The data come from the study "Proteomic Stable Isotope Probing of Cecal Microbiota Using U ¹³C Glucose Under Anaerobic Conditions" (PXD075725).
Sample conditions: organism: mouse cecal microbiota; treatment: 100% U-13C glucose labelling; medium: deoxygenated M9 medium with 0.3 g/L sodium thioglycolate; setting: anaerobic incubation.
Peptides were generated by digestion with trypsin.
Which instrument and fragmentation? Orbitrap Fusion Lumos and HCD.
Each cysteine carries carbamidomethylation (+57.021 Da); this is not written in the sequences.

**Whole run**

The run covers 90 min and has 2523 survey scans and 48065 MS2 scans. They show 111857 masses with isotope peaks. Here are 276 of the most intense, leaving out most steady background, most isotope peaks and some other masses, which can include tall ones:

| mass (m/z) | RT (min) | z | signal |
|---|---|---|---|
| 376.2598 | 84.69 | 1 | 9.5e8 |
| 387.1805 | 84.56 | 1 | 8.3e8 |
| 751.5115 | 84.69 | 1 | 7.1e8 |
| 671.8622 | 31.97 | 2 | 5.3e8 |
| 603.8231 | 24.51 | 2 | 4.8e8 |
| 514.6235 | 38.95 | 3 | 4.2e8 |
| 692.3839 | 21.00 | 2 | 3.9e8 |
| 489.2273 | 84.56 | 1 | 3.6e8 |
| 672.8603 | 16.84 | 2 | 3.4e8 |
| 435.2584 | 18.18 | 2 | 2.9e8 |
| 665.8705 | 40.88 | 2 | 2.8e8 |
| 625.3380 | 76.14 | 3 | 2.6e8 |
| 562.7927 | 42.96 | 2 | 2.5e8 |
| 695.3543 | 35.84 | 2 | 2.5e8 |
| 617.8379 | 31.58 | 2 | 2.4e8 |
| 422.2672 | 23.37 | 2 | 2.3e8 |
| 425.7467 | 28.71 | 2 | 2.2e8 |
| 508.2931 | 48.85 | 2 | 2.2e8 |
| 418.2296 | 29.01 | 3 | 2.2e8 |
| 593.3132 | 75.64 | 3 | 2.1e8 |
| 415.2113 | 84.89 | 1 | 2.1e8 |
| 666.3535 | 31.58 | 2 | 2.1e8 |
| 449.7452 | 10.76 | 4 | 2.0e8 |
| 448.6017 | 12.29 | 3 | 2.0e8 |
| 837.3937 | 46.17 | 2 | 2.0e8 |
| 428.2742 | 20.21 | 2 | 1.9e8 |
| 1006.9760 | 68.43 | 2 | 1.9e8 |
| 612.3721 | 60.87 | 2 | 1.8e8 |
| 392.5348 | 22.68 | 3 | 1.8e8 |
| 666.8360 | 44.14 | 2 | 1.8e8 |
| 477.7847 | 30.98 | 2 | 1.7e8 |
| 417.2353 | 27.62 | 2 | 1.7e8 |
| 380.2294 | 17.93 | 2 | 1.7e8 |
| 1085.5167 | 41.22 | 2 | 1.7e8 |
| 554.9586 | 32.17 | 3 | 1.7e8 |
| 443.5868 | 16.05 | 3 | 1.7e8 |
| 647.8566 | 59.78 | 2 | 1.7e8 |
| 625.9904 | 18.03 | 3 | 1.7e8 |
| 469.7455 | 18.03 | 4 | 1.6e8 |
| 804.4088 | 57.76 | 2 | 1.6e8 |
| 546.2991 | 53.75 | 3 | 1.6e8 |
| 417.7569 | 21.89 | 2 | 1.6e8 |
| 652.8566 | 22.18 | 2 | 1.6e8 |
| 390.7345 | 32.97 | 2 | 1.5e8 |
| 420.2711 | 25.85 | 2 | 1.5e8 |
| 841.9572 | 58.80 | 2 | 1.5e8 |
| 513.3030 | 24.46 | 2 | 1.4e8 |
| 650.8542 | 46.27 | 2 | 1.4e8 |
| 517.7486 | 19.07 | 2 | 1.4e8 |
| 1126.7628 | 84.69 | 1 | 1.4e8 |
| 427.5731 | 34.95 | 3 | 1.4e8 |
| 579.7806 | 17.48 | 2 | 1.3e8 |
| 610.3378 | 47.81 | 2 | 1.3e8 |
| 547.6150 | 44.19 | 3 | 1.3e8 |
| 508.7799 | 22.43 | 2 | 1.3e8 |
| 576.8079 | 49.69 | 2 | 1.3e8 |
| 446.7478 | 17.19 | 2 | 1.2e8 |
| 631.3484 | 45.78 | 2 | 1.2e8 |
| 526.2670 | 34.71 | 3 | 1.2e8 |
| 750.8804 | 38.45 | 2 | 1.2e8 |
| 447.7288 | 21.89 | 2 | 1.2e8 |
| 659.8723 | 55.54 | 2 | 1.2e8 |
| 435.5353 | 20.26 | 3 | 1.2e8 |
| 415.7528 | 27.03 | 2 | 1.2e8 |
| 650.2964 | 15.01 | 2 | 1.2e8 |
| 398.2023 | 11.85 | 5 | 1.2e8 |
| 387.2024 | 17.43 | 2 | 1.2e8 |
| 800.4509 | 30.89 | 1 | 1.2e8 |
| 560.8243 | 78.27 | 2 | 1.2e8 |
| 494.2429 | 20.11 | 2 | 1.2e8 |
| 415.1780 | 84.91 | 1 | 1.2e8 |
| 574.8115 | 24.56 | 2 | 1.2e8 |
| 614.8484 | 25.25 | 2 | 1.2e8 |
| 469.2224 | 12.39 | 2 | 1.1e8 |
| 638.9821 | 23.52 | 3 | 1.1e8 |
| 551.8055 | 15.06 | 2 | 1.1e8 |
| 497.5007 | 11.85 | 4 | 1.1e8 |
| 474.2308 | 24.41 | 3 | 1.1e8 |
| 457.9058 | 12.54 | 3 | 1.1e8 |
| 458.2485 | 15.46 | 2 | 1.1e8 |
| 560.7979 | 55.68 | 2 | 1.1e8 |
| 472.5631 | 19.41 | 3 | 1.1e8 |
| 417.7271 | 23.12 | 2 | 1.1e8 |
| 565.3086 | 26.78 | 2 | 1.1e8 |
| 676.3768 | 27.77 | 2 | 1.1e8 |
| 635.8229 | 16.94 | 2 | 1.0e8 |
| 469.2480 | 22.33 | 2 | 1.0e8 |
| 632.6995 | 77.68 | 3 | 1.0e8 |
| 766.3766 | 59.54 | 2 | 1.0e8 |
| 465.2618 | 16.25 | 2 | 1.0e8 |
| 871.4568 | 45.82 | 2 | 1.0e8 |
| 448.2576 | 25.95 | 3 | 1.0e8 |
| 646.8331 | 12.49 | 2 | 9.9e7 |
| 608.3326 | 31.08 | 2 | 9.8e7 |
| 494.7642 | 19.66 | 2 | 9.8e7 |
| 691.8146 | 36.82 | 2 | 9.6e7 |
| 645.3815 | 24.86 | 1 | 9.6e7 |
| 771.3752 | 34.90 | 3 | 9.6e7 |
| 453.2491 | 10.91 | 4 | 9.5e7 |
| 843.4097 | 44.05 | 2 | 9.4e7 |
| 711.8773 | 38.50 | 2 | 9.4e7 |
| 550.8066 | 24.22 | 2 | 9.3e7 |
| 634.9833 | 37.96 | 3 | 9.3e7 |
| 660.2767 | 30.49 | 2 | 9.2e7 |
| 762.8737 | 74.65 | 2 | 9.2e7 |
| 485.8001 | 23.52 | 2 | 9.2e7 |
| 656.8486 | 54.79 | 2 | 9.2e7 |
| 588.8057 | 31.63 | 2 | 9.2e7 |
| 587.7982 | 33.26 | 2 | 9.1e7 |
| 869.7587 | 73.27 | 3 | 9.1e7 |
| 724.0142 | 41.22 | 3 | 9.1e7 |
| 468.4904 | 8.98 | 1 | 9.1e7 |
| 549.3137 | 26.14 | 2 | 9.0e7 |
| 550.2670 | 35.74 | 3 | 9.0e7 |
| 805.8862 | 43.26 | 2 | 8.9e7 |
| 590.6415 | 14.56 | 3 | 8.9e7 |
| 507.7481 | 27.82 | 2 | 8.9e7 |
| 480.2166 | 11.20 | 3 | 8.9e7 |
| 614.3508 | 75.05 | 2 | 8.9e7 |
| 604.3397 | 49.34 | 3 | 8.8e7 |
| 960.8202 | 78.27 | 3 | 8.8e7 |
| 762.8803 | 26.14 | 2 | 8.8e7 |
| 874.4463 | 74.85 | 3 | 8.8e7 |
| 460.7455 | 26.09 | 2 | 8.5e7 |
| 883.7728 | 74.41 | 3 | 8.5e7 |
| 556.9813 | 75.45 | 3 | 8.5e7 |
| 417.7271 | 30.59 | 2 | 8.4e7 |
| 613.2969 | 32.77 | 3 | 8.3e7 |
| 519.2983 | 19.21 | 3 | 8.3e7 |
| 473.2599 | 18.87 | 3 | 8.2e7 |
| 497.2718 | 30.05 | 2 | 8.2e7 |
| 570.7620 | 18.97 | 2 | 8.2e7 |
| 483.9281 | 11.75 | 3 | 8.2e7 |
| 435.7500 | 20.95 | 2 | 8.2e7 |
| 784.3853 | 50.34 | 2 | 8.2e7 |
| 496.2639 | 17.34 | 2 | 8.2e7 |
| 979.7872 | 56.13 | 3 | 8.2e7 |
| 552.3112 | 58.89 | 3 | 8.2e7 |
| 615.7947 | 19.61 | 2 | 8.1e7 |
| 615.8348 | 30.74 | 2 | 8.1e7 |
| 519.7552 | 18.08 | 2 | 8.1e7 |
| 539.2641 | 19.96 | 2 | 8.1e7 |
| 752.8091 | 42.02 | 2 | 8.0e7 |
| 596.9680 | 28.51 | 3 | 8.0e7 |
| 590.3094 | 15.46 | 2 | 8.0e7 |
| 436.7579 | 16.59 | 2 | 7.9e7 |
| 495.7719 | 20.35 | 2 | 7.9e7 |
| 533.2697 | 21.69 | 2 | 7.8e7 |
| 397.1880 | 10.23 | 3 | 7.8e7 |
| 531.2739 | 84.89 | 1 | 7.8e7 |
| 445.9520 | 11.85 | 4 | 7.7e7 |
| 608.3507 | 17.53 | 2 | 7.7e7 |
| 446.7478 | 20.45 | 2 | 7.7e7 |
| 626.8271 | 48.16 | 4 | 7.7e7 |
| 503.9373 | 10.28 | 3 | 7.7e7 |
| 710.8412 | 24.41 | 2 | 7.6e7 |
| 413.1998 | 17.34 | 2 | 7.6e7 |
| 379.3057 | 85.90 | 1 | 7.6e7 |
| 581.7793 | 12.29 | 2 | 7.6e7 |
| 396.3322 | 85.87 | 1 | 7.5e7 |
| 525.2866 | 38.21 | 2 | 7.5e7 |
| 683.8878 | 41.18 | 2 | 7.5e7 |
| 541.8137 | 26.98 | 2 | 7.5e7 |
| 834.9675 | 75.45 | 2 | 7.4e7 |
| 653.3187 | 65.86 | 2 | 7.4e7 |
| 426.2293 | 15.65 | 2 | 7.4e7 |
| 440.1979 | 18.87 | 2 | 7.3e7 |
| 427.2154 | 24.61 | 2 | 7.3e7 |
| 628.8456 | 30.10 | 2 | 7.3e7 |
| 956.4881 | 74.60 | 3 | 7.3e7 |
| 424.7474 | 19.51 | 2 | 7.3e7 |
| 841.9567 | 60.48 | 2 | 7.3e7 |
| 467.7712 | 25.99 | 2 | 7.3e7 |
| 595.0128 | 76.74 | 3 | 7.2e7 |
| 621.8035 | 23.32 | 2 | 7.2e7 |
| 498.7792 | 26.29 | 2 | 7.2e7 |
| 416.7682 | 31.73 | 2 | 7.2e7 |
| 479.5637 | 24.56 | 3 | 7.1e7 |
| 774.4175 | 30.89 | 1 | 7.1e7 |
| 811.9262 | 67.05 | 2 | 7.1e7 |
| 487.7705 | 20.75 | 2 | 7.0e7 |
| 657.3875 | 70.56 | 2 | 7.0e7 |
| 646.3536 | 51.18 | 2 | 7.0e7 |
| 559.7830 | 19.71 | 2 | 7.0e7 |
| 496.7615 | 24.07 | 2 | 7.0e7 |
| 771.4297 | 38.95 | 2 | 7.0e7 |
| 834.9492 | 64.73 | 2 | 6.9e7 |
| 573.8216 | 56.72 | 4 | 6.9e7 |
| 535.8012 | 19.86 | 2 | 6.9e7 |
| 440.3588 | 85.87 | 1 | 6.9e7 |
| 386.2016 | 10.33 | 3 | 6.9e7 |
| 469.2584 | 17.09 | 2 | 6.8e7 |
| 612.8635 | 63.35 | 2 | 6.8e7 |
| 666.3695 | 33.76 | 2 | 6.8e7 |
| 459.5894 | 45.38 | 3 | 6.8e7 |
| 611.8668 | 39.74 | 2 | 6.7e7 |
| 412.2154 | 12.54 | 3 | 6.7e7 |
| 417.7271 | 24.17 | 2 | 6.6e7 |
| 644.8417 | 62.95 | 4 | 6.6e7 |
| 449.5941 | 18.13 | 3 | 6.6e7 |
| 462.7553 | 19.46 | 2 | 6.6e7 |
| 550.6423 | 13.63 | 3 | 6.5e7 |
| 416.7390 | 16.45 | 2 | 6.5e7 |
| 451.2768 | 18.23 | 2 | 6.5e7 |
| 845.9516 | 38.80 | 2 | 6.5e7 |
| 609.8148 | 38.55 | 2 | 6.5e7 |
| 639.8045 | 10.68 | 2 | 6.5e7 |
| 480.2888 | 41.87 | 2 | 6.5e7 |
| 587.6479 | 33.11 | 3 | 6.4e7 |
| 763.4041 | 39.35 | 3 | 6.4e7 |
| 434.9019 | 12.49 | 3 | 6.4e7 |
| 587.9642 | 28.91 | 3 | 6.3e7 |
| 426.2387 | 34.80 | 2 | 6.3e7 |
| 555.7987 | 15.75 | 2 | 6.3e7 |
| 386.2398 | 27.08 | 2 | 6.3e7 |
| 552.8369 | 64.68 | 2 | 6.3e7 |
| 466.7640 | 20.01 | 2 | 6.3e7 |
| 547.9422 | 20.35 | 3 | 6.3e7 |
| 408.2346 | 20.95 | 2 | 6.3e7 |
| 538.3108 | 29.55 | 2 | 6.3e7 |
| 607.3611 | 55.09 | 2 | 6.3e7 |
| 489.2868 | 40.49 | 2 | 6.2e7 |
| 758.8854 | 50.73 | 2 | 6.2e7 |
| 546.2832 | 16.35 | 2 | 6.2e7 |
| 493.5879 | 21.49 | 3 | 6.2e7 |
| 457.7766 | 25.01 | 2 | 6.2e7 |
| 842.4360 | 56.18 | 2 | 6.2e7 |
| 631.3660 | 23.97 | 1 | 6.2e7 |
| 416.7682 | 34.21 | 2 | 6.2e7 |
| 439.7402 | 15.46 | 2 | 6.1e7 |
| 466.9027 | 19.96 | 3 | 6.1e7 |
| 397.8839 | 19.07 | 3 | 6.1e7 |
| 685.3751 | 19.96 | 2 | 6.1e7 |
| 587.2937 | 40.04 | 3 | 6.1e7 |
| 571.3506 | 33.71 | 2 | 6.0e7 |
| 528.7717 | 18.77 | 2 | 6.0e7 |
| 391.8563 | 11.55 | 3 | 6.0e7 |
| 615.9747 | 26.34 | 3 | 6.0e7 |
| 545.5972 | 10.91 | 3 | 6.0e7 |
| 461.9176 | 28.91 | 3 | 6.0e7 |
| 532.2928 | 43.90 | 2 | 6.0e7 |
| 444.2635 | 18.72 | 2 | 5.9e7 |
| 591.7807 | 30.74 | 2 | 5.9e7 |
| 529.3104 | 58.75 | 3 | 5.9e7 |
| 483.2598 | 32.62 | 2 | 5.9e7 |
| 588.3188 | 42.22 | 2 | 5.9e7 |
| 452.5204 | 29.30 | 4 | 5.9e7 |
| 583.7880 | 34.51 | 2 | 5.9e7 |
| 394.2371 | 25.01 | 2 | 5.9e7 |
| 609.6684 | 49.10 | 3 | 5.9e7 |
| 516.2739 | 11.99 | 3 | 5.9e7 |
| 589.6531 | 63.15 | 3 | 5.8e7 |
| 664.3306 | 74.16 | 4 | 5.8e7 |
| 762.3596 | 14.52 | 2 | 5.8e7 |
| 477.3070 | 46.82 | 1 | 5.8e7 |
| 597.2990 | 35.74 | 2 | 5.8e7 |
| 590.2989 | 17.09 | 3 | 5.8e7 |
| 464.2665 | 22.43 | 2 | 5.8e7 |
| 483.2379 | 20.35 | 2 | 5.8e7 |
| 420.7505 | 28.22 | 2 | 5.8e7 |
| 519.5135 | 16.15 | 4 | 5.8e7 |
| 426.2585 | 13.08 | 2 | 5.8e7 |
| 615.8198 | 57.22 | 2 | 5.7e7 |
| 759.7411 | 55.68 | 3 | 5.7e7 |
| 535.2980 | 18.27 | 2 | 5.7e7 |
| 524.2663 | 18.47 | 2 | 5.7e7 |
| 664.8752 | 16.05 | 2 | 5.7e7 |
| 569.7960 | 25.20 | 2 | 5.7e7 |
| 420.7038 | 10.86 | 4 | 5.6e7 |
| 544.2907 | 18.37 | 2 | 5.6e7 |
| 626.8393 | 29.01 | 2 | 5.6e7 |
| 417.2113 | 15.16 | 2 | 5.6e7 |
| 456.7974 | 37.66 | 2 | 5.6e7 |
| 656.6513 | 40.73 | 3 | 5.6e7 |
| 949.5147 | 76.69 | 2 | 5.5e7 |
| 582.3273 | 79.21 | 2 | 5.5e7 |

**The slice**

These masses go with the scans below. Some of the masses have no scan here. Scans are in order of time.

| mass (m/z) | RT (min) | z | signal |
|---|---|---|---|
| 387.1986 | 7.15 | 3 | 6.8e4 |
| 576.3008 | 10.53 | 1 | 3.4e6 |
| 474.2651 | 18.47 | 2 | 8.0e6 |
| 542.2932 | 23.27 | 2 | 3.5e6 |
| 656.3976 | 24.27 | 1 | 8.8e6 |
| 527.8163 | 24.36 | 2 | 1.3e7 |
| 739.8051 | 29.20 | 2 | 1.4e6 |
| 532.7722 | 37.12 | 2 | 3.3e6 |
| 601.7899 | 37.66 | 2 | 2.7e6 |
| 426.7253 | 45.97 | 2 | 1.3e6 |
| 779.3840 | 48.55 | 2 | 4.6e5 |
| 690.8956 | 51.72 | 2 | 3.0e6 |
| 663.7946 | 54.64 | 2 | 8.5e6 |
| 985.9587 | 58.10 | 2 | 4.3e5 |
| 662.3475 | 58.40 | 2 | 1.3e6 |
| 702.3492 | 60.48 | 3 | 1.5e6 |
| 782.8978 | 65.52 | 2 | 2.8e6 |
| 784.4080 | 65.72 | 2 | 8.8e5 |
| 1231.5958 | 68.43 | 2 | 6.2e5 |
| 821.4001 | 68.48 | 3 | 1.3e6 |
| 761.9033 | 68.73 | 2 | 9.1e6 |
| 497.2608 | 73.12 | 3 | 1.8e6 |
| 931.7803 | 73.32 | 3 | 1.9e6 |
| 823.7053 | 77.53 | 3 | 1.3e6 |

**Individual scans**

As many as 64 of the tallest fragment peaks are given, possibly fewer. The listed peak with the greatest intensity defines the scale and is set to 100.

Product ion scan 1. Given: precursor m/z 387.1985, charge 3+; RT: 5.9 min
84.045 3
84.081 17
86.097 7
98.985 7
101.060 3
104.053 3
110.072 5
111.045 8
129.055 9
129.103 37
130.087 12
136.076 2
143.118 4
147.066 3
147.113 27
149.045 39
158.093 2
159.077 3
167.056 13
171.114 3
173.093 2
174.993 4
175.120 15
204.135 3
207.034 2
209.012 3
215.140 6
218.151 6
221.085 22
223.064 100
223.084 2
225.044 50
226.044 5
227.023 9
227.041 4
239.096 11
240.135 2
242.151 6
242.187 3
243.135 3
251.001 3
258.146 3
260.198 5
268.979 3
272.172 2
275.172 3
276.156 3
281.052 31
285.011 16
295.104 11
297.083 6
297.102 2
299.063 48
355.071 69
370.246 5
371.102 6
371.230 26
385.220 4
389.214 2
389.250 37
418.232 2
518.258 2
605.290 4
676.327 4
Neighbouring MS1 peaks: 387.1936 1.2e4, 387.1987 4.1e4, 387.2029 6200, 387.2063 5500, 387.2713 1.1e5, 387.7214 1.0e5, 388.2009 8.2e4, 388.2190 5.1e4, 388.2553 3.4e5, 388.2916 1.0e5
Peak annotations: nothing assigned
Match: no confident match

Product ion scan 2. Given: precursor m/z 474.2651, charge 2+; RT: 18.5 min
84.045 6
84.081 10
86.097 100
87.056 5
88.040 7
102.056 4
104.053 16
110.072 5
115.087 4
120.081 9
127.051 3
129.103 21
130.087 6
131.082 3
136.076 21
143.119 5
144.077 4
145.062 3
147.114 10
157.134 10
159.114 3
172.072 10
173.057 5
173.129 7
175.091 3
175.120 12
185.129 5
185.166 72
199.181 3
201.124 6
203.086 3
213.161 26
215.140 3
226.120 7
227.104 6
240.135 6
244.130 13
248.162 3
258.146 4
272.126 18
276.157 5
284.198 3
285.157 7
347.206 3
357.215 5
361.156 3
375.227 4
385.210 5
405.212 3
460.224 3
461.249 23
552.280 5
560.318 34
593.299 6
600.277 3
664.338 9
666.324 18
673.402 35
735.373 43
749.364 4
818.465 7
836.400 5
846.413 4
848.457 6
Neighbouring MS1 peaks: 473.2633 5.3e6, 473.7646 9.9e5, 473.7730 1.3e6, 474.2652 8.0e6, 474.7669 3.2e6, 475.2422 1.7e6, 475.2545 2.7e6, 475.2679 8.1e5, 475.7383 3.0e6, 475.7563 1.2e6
Peak annotations: 147.114 = y1, 276.157 = y2, 375.227 = y3, 593.299 = y5, 664.338 = y6, 735.373 = y7, 848.457 = y8, 213.161 = b2, 284.198 = b3, 129.103 = y1-18, 130.087 = y1-17, 258.146 = y2-18, 357.215 = y3-18, 185.166 = a2, 157.134 = int. LA-28, 185.129 = int. LA, 361.156 = int. AASM, 84.045 = immonium E-18, 84.081 = immonium K-17, 86.097 = immonium L/I, 102.056 = immonium E, 104.053 = immonium M
Match: VLAASMVEK (confidence 70%); VLAAAM(+15.99)VEK (confidence 25%)

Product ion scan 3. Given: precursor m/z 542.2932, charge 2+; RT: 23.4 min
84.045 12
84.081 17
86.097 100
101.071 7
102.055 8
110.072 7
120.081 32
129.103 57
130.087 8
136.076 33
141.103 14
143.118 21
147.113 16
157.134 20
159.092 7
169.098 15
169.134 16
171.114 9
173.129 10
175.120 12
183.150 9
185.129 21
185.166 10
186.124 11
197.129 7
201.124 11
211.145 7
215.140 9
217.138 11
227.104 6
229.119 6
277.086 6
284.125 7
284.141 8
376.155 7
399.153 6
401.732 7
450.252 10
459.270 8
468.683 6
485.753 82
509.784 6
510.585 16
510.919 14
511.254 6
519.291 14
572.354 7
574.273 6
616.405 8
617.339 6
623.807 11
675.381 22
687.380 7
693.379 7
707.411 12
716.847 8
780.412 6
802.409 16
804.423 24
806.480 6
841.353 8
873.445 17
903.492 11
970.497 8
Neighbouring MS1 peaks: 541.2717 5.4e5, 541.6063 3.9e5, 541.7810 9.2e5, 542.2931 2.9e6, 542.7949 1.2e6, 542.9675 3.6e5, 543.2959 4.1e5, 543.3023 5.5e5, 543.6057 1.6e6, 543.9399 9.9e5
Peak annotations: 175.120 = y1, 459.270 = y4, 572.354 = y5, 687.380 = y6, 802.409 = y7, 873.445 = y8, 970.497 = y9, 485.753 = y9^2+, 211.145 = b2, 183.150 = a2, 284.125 = int. PAD, 399.153 = int. PADD, 86.097 = immonium L/I
Match: IPADDIVNAR (confidence 99%)

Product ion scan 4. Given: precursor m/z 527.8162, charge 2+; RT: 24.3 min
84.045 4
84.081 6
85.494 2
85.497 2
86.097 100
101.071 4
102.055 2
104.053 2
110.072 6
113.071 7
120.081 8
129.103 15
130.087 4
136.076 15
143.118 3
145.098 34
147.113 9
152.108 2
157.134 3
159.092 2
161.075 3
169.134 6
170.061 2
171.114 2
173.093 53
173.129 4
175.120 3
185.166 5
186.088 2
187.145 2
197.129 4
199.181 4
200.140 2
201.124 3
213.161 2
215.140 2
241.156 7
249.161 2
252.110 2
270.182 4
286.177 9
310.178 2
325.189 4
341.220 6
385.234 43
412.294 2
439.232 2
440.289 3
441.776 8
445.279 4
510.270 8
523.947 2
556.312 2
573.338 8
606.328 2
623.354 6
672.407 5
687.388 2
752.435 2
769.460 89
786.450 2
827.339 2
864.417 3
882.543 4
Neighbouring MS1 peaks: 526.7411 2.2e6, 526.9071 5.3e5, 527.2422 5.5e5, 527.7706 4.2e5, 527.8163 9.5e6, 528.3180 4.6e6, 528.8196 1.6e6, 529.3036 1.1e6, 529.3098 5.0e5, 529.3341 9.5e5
Peak annotations: 147.113 = y1, 445.279 = y4, 573.338 = y5, 672.407 = y6, 769.460 = y7, 385.234 = y7^2+, 882.543 = y8, 441.776 = y8^2+, 173.093 = b2, 286.177 = b3, 129.103 = y1-18, 130.087 = y1-17, 556.312 = y5-17, 752.435 = y7-17, 145.098 = a2, 169.134 = int. PV-28, 186.088 = int. NA, 197.129 = int. PV, 325.189 = int. PVQ, 439.232 = int. PVQN, 510.270 = int. PVQNA, 623.354 = int. PVQNAL, 84.045 = immonium Q-17, 84.081 = immonium K-17, 86.097 = immonium L/I, 101.071 = immonium Q
Match: TAIPVQNALK (confidence 99%)

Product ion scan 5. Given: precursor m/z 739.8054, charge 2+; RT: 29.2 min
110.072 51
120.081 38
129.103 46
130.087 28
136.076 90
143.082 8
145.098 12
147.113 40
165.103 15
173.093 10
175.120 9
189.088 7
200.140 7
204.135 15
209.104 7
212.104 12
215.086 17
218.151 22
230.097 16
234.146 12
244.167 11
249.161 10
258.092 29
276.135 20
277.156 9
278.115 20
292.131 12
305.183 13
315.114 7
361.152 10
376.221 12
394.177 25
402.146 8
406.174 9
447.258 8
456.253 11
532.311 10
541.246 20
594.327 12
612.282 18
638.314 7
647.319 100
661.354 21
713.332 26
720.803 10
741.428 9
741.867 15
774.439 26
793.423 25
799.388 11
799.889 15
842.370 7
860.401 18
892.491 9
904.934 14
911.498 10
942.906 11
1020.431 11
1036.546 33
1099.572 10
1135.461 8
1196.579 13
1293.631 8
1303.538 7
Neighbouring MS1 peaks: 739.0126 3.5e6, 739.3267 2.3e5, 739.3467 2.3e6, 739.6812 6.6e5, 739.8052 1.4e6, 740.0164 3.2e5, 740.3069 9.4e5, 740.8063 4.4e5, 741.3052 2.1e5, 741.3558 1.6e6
Peak annotations: 147.113 = y1, 234.146 = y2, 394.177 = y3, 541.246 = y4, 612.282 = y5, 713.332 = y6, 860.401 = y7, 1020.431 = y8, 1135.461 = y9, 173.093 = b2, 129.103 = y1-18, 130.087 = y1-17, 212.104 = b3-18, 145.098 = a2, 120.081 = immonium F
Match: ATGNDCFTAFCSK (confidence 99%)
Probable co-eluting peptide: AGYNPNHFDSEAHIESNLAK [z=3] - 218.151 = y2, 292.131 = b3, 406.174 = b4, 532.311 = y5, 661.354 = y6, 774.439 = y7, 911.498 = y8, 1303.538 = b12

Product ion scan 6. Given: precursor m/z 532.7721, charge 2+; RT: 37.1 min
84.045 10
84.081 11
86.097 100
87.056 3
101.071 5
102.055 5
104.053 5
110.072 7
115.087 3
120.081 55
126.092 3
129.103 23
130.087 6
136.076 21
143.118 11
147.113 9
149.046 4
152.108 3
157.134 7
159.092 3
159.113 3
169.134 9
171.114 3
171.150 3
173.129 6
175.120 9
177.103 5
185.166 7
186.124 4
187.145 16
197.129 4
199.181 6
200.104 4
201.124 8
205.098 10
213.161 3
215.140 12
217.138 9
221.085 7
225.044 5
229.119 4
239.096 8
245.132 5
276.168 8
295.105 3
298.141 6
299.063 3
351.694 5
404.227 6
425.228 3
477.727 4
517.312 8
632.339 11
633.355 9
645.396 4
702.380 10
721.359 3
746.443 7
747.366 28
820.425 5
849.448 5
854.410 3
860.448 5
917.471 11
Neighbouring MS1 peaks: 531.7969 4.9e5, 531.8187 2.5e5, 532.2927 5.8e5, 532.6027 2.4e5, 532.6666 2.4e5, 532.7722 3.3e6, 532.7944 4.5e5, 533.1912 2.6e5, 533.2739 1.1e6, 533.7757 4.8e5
Peak annotations: 175.120 = y1, 276.168 = y2, 404.227 = y3, 517.312 = y4, 632.339 = y5, 747.366 = y6, 860.448 = y7, 917.471 = y8, 205.098 = b2, 177.103 = a2, 143.118 = int. GI-28, 171.114 = int. GI, 201.124 = int. ID-28, 229.119 = int. ID, 84.045 = immonium Q-17, 86.097 = immonium L/I, 101.071 = immonium Q, 120.081 = immonium F
Match: FGIDDIQTR (confidence 99%)

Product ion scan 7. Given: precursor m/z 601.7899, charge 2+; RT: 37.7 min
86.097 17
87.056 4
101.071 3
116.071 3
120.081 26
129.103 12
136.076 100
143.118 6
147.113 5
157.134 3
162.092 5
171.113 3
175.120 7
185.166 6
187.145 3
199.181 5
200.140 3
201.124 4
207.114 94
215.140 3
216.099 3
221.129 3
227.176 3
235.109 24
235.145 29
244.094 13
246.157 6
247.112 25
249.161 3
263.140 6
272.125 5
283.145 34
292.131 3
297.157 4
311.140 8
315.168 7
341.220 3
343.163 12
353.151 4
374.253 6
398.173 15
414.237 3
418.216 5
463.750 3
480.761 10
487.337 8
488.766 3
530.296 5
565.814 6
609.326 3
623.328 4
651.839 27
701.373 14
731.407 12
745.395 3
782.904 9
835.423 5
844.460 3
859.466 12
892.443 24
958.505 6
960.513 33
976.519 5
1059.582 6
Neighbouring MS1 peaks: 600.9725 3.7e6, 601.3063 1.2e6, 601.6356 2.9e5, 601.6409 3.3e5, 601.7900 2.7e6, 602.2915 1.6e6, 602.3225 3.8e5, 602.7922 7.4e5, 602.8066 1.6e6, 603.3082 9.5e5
Peak annotations: 147.113 = y1, 609.326 = y5, 835.423 = y7, 418.216 = y7^2+, 892.443 = y8, 311.140 = b2, 129.103 = y1-18, 283.145 = a2, 86.097 = immonium L/I, 120.081 = immonium F, 136.076 = immonium Y
Match: YFGPEGELYK (confidence 90%)
Probable co-eluting peptide: SFYVGDAVTQEDIKAR [z=3] - 175.120 = y1, 235.109 = b2, 246.157 = y2, 374.253 = y3, 398.173 = b3, 487.337 = y4, 731.407 = y6, 859.466 = y7, 960.513 = y8, 1059.582 = y9

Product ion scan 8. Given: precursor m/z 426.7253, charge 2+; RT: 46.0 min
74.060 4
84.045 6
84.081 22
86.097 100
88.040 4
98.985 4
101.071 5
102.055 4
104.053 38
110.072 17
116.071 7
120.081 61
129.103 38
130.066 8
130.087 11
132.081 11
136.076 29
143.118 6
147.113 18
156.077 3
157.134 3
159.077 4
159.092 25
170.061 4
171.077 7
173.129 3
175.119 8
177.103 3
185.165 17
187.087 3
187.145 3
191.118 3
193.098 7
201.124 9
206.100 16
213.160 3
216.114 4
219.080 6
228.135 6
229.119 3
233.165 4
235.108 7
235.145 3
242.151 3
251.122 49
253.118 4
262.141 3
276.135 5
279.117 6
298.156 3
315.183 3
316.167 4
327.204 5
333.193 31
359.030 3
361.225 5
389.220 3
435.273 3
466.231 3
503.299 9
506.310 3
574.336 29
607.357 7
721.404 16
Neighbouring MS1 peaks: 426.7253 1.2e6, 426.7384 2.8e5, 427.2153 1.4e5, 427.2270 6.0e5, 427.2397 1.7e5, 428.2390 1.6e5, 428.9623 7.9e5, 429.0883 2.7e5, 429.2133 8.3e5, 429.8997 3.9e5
Peak annotations: 147.113 = y1, 333.193 = y2, 503.299 = y4, 574.336 = y5, 721.404 = y6, 279.117 = b2, 129.103 = y1-18, 130.087 = y1-17, 315.183 = y2-18, 316.167 = y2-17, 251.122 = a2, 242.151 = int. AGI, 276.135 = int. FAG, 389.220 = int. FAGI, 84.081 = immonium K-17, 86.097 = immonium L/I, 104.053 = immonium M, 120.081 = immonium F, 159.092 = immonium W
Match: MFAGIWK (confidence 99%)

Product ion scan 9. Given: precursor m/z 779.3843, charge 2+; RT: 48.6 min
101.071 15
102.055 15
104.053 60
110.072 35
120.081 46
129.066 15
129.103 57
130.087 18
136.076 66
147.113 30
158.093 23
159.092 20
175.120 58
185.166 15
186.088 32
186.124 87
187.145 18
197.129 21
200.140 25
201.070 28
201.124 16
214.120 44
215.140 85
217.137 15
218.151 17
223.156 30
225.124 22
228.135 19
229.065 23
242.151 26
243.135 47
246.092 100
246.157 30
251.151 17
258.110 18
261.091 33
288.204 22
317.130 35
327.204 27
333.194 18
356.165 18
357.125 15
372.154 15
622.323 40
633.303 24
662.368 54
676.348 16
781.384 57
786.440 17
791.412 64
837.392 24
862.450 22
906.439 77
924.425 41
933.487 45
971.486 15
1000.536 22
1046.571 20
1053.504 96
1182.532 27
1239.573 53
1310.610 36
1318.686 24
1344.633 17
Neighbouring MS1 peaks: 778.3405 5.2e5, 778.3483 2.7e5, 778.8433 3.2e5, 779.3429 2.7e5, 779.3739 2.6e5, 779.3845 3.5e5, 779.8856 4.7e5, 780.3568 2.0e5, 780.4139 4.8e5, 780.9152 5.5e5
Peak annotations: 147.113 = y1, 622.323 = y5, 971.486 = y8, 214.120 = b2, 327.204 = b3, 129.103 = y1-18, 130.087 = y1-17, 186.124 = a2, 102.055 = immonium E, 104.053 = immonium M, 120.081 = immonium F, 136.076 = immonium Y
Match: NVIMETFTPTYNK (confidence 90%)

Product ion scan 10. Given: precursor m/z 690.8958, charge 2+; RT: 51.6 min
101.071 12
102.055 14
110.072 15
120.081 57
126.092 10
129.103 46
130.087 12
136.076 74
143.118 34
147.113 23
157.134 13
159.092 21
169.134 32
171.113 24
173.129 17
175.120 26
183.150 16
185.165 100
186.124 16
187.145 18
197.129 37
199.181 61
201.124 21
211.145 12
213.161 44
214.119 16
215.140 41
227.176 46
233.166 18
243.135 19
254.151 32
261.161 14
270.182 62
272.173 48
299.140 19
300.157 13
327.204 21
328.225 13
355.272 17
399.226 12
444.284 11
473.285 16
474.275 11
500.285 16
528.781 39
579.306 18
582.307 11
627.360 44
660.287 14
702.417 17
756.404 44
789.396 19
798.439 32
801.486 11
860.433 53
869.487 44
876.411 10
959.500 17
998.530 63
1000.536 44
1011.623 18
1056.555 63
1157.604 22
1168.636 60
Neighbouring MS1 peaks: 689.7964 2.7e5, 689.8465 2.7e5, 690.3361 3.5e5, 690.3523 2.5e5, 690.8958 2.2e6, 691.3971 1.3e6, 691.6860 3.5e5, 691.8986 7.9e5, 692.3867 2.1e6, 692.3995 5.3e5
Peak annotations: 175.120 = y1, 272.173 = y2, 627.360 = y6, 756.404 = y7, 869.487 = y8, 998.530 = y9, 1168.636 = y11, 213.161 = b2, 270.182 = b3, 185.165 = a2, 300.157 = int. GIE, 399.226 = int. VGIE, 102.055 = immonium E
Match: IVGIELEGNAIPR (confidence 99%)

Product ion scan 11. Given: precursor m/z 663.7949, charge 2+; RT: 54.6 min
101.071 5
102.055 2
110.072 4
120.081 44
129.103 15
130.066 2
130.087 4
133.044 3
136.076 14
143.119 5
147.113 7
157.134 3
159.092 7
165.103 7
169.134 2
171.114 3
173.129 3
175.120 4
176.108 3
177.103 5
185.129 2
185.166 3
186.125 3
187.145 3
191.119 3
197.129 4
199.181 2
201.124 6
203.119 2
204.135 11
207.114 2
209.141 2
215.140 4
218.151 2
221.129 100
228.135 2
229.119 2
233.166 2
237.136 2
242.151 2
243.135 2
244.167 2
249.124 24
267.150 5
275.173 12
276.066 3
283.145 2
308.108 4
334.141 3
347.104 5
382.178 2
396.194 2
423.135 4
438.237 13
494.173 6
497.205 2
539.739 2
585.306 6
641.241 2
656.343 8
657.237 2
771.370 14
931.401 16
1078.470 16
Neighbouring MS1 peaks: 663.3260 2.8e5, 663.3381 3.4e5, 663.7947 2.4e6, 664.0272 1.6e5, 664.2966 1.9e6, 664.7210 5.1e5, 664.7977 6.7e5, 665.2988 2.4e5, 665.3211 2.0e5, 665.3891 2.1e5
Peak annotations: 147.113 = y1, 204.135 = y2, 275.173 = y3, 438.237 = y4, 585.306 = y5, 656.343 = y6, 771.370 = y7, 931.401 = y8, 1078.470 = y9, 539.739 = y9^2+, 249.124 = b2, 396.194 = b3, 129.103 = y1-18, 130.087 = y1-17, 186.125 = y2-18, 221.129 = a2, 276.066 = int. CD, 308.108 = int. FC, 334.141 = int. DAF, 347.104 = int. CDA, 382.178 = int. AFY, 423.135 = int. FCD, 494.173 = int. FCDA, 497.205 = int. DAFY, 120.081 = immonium F, 133.044 = immonium C(cam), 136.076 = immonium Y
Match: TFFCDAFYAGK (confidence 99%)

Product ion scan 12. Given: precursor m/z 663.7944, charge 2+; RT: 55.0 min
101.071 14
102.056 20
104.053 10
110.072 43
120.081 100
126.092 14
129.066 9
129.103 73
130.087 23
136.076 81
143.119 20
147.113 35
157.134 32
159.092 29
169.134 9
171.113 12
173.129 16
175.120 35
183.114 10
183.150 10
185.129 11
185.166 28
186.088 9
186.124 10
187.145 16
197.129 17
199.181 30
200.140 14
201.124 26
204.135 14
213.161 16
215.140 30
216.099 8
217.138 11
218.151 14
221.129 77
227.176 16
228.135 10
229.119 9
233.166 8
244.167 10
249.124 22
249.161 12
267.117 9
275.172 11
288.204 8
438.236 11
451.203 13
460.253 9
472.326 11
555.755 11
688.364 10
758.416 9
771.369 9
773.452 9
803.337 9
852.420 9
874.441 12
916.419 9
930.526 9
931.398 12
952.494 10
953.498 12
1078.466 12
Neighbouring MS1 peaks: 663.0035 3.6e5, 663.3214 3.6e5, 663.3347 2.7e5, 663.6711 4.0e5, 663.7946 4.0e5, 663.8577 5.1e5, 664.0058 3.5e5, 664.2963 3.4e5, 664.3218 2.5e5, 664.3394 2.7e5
Same precursor as scan 11 and at about the same time. The peaks in common include scan 11's b2, y1, y2, y3, y4, y7, y8 and y9.
Peak annotations: 147.113 = y1, 204.135 = y2, 275.172 = y3, 438.236 = y4, 771.369 = y7, 931.398 = y8, 1078.466 = y9, 249.124 = b2, 129.103 = y1-18, 130.087 = y1-17, 186.124 = y2-18, 221.129 = a2, 120.081 = immonium F, 136.076 = immonium Y
Match: TFFCDAFYAGK (confidence 99%)

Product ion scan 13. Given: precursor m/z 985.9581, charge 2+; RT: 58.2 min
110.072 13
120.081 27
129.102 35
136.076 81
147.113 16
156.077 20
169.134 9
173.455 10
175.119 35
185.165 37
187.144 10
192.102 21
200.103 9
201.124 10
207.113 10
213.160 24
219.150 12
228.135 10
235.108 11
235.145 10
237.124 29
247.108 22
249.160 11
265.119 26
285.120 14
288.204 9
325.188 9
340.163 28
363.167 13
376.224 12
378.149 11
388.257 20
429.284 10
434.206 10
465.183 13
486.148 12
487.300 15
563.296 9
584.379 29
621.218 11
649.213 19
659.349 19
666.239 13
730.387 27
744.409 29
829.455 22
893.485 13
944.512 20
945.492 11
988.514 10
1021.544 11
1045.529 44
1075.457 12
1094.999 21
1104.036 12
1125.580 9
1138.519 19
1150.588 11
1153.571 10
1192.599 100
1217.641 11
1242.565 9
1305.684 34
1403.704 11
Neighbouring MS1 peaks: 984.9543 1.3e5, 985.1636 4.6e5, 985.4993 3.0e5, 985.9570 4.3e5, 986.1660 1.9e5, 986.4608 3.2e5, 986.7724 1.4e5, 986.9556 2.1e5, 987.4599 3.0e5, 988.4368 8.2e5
Peak annotations: 175.119 = y1, 487.300 = y4, 659.349 = y6, 730.387 = y7, 829.455 = y8, 1045.529 = y10, 1192.599 = y11, 1305.684 = y12, 666.239 = b6, 486.148 = b5-17, 649.213 = b6-17, 228.135 = int. VAG, 120.081 = immonium F, 136.076 = immonium Y
Match: GSEDNYIFTDVAGDNVVR (confidence 90%)

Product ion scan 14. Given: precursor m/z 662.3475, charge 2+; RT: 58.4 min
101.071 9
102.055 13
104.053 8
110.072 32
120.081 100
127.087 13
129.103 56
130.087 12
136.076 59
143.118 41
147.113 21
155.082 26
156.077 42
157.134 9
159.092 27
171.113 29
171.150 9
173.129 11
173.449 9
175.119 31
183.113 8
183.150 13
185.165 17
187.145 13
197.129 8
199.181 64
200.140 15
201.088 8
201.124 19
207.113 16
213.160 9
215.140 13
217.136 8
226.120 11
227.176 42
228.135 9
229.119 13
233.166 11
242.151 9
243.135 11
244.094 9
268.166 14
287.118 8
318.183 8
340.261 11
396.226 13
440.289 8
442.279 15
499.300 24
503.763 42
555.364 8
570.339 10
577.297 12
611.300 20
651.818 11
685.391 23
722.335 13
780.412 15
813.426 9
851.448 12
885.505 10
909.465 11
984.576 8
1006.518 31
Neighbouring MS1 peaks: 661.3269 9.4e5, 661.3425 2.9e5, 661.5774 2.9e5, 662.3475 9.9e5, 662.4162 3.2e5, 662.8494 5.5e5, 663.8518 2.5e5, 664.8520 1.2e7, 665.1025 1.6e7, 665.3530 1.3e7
Peak annotations: 156.077 = y1, 287.118 = y2, 611.300 = y6, 909.465 = y9, 1006.518 = y10, 503.763 = y10^2+, 577.297 = y11^2+, 171.113 = b2, 318.183 = b3, 722.335 = y7-17, 143.118 = a2, 268.166 = int. PGI, 396.226 = int. PGIQ, 101.071 = immonium Q, 104.053 = immonium M, 110.072 = immonium H, 120.081 = immonium F
Match: AVFPGIQGGPLMH (confidence 99%)

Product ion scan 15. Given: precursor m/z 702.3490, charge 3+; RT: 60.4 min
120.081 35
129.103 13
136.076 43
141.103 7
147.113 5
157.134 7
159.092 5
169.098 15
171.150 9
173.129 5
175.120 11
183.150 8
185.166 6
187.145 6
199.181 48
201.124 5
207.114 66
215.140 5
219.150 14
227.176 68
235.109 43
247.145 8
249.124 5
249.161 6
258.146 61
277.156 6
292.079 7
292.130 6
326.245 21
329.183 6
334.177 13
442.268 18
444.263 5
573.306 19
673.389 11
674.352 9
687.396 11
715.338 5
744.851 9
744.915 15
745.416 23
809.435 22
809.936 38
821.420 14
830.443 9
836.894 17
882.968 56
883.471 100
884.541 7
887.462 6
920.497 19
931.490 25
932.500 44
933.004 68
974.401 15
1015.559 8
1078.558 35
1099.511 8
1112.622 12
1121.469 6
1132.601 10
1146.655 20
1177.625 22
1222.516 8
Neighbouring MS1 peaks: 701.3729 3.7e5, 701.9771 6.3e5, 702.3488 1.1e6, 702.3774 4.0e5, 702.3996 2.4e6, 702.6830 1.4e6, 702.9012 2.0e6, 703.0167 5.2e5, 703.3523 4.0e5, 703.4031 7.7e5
Peak annotations: 147.113 = y1, 673.389 = y6, 442.268 = y8^2+, 974.401 = b8, 1121.469 = b9, 1222.516 = b10, 129.103 = y1-18, 201.124 = y2-17, 120.081 = immonium F
Match: MNVRDNEDFTPIDLINAK (confidence 90%)

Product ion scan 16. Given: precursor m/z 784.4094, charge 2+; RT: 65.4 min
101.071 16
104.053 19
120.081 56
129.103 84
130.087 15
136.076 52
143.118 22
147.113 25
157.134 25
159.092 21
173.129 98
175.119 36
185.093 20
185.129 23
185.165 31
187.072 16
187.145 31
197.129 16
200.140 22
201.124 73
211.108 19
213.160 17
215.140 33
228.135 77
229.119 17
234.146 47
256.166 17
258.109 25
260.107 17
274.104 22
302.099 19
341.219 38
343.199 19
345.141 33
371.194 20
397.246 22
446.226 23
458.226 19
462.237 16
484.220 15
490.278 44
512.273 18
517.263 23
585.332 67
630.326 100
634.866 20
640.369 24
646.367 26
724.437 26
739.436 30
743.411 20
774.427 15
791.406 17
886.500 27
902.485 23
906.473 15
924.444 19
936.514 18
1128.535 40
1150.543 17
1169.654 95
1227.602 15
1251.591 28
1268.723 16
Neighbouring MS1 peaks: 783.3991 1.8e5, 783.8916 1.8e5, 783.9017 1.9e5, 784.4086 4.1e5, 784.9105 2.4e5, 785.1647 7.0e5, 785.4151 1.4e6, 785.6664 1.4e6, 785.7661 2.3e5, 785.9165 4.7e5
Peak annotations: 147.113 = y1, 462.237 = y3, 630.326 = y5, 743.411 = y6, 906.473 = y7, 1150.543 = y9, 1251.591 = y10, 201.124 = b2, 129.103 = y1-18, 130.087 = y1-17, 397.246 = b4-18, 512.273 = b5-18, 173.129 = a2, 484.220 = int. PAWE, 136.076 = immonium Y, 159.092 = immonium W
Match: SLITDEYLPAWEK at M+3 (confidence 90%)

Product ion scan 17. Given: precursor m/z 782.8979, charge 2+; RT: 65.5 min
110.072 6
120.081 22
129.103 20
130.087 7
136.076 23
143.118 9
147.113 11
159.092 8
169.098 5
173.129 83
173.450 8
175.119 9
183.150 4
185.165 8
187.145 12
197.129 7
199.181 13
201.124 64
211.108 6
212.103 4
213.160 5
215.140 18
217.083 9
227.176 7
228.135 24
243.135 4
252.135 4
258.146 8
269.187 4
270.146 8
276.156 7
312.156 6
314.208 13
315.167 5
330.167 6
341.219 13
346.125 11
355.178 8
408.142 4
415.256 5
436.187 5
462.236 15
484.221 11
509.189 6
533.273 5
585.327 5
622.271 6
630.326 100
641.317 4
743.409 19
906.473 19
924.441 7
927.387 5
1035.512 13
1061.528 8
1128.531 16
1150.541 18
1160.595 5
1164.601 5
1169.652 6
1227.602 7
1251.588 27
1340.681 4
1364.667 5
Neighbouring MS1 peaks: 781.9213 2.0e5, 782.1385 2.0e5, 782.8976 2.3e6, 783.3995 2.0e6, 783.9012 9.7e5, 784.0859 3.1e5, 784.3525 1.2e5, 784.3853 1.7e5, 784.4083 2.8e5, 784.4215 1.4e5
Peak annotations: 147.113 = y1, 276.156 = y2, 462.236 = y3, 533.273 = y4, 630.326 = y5, 743.409 = y6, 906.473 = y7, 1035.512 = y8, 1150.541 = y9, 1251.588 = y10, 1364.667 = y11, 201.124 = b2, 314.208 = b3, 415.256 = b4, 129.103 = y1-18, 130.087 = y1-17, 258.146 = y2-18, 641.317 = b6-18, 173.129 = a2, 169.098 = int. PA, 187.145 = int. IT-28, 197.129 = int. IT-18, 199.181 = int. LI-28, 215.140 = int. IT, 217.083 = int. TD, 227.176 = int. LI, 312.156 = int. ITD-18, 330.167 = int. ITD, 346.125 = int. TDE, 355.178 = int. PAW, 408.142 = int. DEY, 484.221 = int. PAWE, 509.189 = int. TDEY, 136.076 = immonium Y, 159.092 = immonium W
Match: SLITDEYLPAWEK (confidence 99%)

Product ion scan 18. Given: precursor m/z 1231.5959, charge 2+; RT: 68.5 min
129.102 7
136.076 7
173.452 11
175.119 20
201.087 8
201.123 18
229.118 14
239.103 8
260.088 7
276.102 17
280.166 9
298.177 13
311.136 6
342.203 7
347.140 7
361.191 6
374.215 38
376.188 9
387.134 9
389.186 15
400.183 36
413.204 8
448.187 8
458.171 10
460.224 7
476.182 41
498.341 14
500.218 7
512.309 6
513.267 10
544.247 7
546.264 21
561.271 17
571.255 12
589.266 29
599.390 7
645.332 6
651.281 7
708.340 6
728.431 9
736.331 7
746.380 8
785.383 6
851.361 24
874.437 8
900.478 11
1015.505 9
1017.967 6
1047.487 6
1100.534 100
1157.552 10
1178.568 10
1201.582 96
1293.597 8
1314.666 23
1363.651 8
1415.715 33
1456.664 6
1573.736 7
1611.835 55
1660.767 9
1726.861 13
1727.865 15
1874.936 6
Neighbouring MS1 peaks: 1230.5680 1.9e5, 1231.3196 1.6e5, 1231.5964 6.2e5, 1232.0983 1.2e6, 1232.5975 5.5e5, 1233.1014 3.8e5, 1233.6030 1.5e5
Peak annotations: 175.119 = y1, 374.215 = y3, 546.264 = y5, 645.332 = y6, 746.380 = y7, 874.437 = y8, 1100.534 = y10, 1201.582 = y11, 1314.666 = y12, 1415.715 = y13, 1611.835 = y15, 1726.861 = y16, 201.087 = b2, 476.182 = b5, 589.266 = b6, 736.331 = b7, 851.361 = b8, 1047.487 = b10, 458.171 = b5-18, 571.255 = b6-18, 448.187 = a5, 561.271 = a6, 708.340 = a7, 201.123 = int. VT, 276.102 = int. SGM, 280.166 = int. PVT-18, 298.177 = int. PVT, 376.188 = int. IFD, 389.186 = int. SGMI, 413.204 = int. DPVT, 512.309 = int. PVTIT, 1727.865 = y16 isotope
Match: AESGMIFDPVTITPEQTVGDAQR (confidence 99%)

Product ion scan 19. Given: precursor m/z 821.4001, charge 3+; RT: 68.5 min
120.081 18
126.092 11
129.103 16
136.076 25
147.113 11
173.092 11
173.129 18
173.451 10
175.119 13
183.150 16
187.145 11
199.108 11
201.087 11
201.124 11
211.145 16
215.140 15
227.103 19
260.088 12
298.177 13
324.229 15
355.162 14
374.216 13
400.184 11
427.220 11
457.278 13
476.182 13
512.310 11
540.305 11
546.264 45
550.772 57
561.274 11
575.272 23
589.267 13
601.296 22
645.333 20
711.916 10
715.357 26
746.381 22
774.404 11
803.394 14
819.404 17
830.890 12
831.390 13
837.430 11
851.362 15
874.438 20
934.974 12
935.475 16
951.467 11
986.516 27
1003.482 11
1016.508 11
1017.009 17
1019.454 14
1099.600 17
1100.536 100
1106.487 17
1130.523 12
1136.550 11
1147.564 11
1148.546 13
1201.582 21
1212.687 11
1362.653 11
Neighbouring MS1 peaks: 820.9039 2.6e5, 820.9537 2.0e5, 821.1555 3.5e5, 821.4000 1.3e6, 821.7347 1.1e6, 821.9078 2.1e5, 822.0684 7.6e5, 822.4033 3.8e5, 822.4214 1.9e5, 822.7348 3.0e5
Same neutral mass as scan 18, in a different charge state and at about the same time. Shared peaks include that scan's y1, y3, y5, y6, y7, y8, y10 and y11.
Peak annotations: 175.119 = y1, 374.216 = y3, 546.264 = y5, 645.333 = y6, 746.381 = y7, 874.438 = y8, 1003.482 = y9, 1100.536 = y10, 550.772 = y10^2+, 1201.582 = y11, 601.296 = y11^2+, 201.087 = b2, 476.182 = b5, 589.267 = b6, 851.362 = b8, 1362.653 = b13, 1130.523 = b11-18, 173.092 = a2, 561.274 = a6, 173.129 = int. VT-28, 187.145 = int. TI-28, 199.108 = int. TP, 201.124 = int. VT, 215.140 = int. TI, 227.103 = int. PE, 298.177 = int. PVT, 355.162 = int. PEQ, 512.310 = int. PVTIT, 120.081 = immonium F
Match: AESGMIFDPVTITPEQTVGDAQR (confidence 99%)
Probable co-eluting peptide: SGDFPTVVSPNPENAEAMSMAIAK [z=3] - 147.113 = y1, 260.088 = b3, 803.394 = b8, 951.467 = y9, 1136.550 = y11

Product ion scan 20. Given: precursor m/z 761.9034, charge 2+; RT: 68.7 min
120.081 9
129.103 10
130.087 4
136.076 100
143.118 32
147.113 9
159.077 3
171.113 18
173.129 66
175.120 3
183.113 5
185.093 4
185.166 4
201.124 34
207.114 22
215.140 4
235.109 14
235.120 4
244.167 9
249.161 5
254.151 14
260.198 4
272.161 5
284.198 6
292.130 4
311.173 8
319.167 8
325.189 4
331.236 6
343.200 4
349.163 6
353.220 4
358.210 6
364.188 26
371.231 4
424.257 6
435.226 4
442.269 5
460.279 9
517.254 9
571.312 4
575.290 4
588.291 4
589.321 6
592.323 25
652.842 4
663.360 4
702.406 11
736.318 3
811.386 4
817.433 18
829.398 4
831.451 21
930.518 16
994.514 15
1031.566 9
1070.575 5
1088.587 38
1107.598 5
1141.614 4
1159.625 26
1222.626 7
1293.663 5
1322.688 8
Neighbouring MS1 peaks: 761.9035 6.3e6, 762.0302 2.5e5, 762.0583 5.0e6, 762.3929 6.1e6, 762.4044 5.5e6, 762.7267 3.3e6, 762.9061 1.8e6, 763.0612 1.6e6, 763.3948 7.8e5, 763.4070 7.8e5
Peak annotations: 147.113 = y1, 260.198 = y2, 331.236 = y3, 460.279 = y4, 589.321 = y5, 702.406 = y6, 817.433 = y7, 930.518 = y8, 1031.566 = y9, 1088.587 = y10, 1159.625 = y11, 1322.688 = y12, 201.124 = b2, 364.188 = b3, 435.226 = b4, 129.103 = y1-18, 130.087 = y1-17, 442.269 = y4-18, 571.312 = y5-18, 1070.575 = y10-18, 1141.614 = y11-18, 652.842 = y12-18^2+, 183.113 = b2-18, 575.290 = b6-18, 173.129 = a2, 159.077 = int. GT, 207.114 = int. YA-28, 215.140 = int. TL, 235.109 = int. YA, 254.151 = int. GTL-18, 272.161 = int. GTL, 292.130 = int. YAG, 343.200 = int. AGTL, 136.076 = immonium Y
Match: SLYAGTLDLEEALK (confidence 99%)
Probable co-eluting peptide: AVISALSDSFADLYAPAPHNPK [z=3] - 171.113 = b2, 244.167 = y2, 284.198 = b3, 358.210 = y3, 371.231 = b4, 592.323 = y5, 663.360 = y6, 831.451 = y8, 994.514 = y9, 1107.598 = y10, 1222.626 = y11, 1293.663 = y12

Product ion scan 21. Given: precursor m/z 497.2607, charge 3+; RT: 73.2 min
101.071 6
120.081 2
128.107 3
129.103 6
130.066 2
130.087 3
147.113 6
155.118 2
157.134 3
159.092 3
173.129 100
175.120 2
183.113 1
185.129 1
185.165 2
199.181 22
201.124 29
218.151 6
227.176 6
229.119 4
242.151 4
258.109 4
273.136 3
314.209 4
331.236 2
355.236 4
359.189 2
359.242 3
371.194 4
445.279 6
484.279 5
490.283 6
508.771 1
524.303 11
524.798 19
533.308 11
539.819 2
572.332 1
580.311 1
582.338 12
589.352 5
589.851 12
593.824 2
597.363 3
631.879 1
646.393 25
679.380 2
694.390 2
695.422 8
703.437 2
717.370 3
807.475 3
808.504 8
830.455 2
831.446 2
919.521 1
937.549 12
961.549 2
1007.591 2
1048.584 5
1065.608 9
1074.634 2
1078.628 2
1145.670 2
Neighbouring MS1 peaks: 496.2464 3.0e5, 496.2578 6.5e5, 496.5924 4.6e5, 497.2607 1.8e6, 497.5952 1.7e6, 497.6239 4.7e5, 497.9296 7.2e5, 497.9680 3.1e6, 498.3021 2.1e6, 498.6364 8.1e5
Peak annotations: 175.120 = y1, 580.311 = y4, 717.370 = y5, 359.189 = y5^2+, 830.455 = y6, 508.771 = y7^2+, 593.824 = y9^2+, 273.136 = a2, 159.092 = immonium W
Match: NWAVWLHEYLR at M+3 (confidence 85%)

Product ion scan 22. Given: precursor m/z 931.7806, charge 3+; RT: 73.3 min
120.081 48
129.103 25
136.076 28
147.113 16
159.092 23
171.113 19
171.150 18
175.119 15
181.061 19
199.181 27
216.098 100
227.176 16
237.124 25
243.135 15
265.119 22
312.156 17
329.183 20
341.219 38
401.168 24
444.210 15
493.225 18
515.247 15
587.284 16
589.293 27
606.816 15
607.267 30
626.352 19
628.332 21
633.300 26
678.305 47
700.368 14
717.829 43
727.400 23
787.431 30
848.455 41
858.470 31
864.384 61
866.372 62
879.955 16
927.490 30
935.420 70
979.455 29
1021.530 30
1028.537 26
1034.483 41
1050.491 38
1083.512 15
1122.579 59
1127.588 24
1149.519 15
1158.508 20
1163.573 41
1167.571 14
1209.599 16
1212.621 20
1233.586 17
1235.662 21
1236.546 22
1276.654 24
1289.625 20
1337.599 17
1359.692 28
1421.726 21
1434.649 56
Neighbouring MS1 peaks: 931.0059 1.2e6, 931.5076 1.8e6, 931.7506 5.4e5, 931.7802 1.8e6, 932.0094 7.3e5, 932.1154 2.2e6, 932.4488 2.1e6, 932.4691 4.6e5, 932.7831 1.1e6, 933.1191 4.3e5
Peak annotations: 147.113 = y1, 493.225 = y3, 607.267 = y4, 678.305 = y5, 864.384 = y6, 935.420 = y7, 1034.483 = y8, 1149.519 = y9, 1236.546 = y10, 1337.599 = y11, 1434.649 = y12, 717.829 = y12^2+, 1083.512 = y18^2+, 1289.625 = y22^2+, 216.098 = b2, 329.183 = b3, 444.210 = b4, 515.247 = b5, 628.332 = b6, 727.400 = b7, 1212.621 = b11, 606.816 = b11^2+, 1359.692 = b12, 129.103 = y1-18, 312.156 = b3-17, 171.113 = int. VA, 401.168 = int. PTSD, 120.081 = immonium F, 159.092 = immonium W
Match: SQLDALVKENNFPTSDVAWANCWK (confidence 99%)

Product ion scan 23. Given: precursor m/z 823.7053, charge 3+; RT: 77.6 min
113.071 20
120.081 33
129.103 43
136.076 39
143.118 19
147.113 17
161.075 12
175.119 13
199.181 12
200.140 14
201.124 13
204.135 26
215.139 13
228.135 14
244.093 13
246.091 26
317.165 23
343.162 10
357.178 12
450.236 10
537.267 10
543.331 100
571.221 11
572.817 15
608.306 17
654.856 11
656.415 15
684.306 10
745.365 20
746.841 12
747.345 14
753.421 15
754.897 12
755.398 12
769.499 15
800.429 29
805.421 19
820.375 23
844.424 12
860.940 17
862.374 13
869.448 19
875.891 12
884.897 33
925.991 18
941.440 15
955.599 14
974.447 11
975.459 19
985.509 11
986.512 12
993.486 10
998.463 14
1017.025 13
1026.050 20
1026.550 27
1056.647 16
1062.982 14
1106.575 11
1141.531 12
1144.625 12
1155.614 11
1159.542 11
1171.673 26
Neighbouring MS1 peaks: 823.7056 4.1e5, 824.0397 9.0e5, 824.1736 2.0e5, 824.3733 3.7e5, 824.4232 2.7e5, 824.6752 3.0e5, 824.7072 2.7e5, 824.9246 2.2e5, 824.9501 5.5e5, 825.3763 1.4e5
Peak annotations: 147.113 = y1, 204.135 = y2, 537.267 = y5, 608.306 = y6, 745.365 = y7, 1159.542 = y11, 746.841 = y14^2+, 820.375 = y15^2+, 884.897 = y16^2+, 941.440 = y17^2+, 998.463 = y18^2+, 1062.982 = y19^2+, 246.091 = b3, 129.103 = y1-18, 1141.531 = y11-18, 875.891 = y16-18^2+, 571.221 = b6-17, 684.306 = b7-17, 161.075 = a2, 343.162 = int. VEN, 357.178 = int. ENI, 120.081 = immonium F, 747.345 = y14^2+ isotope
Match: GMGVENIEFADFDEAVHAAFDGK (confidence 99%)

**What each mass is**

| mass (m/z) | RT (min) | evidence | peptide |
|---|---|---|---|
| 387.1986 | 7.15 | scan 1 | not assigned |
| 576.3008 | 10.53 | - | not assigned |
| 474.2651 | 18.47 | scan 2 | VLAASMVEK (uncertain) |
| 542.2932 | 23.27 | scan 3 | IPADDIVNAR |
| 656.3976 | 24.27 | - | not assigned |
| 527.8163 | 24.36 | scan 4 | TAIPVQNALK |
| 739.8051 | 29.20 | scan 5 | ATGNDCFTAFCSK |
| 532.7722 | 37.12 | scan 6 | FGIDDIQTR |
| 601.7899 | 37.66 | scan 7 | YFGPEGELYK |
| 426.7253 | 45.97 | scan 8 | MFAGIWK |
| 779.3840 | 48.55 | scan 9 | NVIMETFTPTYNK |
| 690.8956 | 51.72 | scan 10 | IVGIELEGNAIPR |
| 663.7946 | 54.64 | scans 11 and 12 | TFFCDAFYAGK |
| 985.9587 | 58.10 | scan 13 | GSEDNYIFTDVAGDNVVR |
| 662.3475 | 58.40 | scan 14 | AVFPGIQGGPLMH |
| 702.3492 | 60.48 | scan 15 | MNVRDNEDFTPIDLINAK |
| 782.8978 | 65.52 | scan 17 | SLITDEYLPAWEK |
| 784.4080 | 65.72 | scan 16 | SLITDEYLPAWEK at M+3 |
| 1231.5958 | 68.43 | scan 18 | AESGMIFDPVTITPEQTVGDAQR |
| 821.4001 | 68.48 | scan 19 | AESGMIFDPVTITPEQTVGDAQR |
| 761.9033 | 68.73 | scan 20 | SLYAGTLDLEEALK |
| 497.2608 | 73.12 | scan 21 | NWAVWLHEYLR at M+3 |
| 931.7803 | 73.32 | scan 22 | SQLDALVKENNFPTSDVAWANCWK |
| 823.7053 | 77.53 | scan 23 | GMGVENIEFADFDEAVHAAFDGK |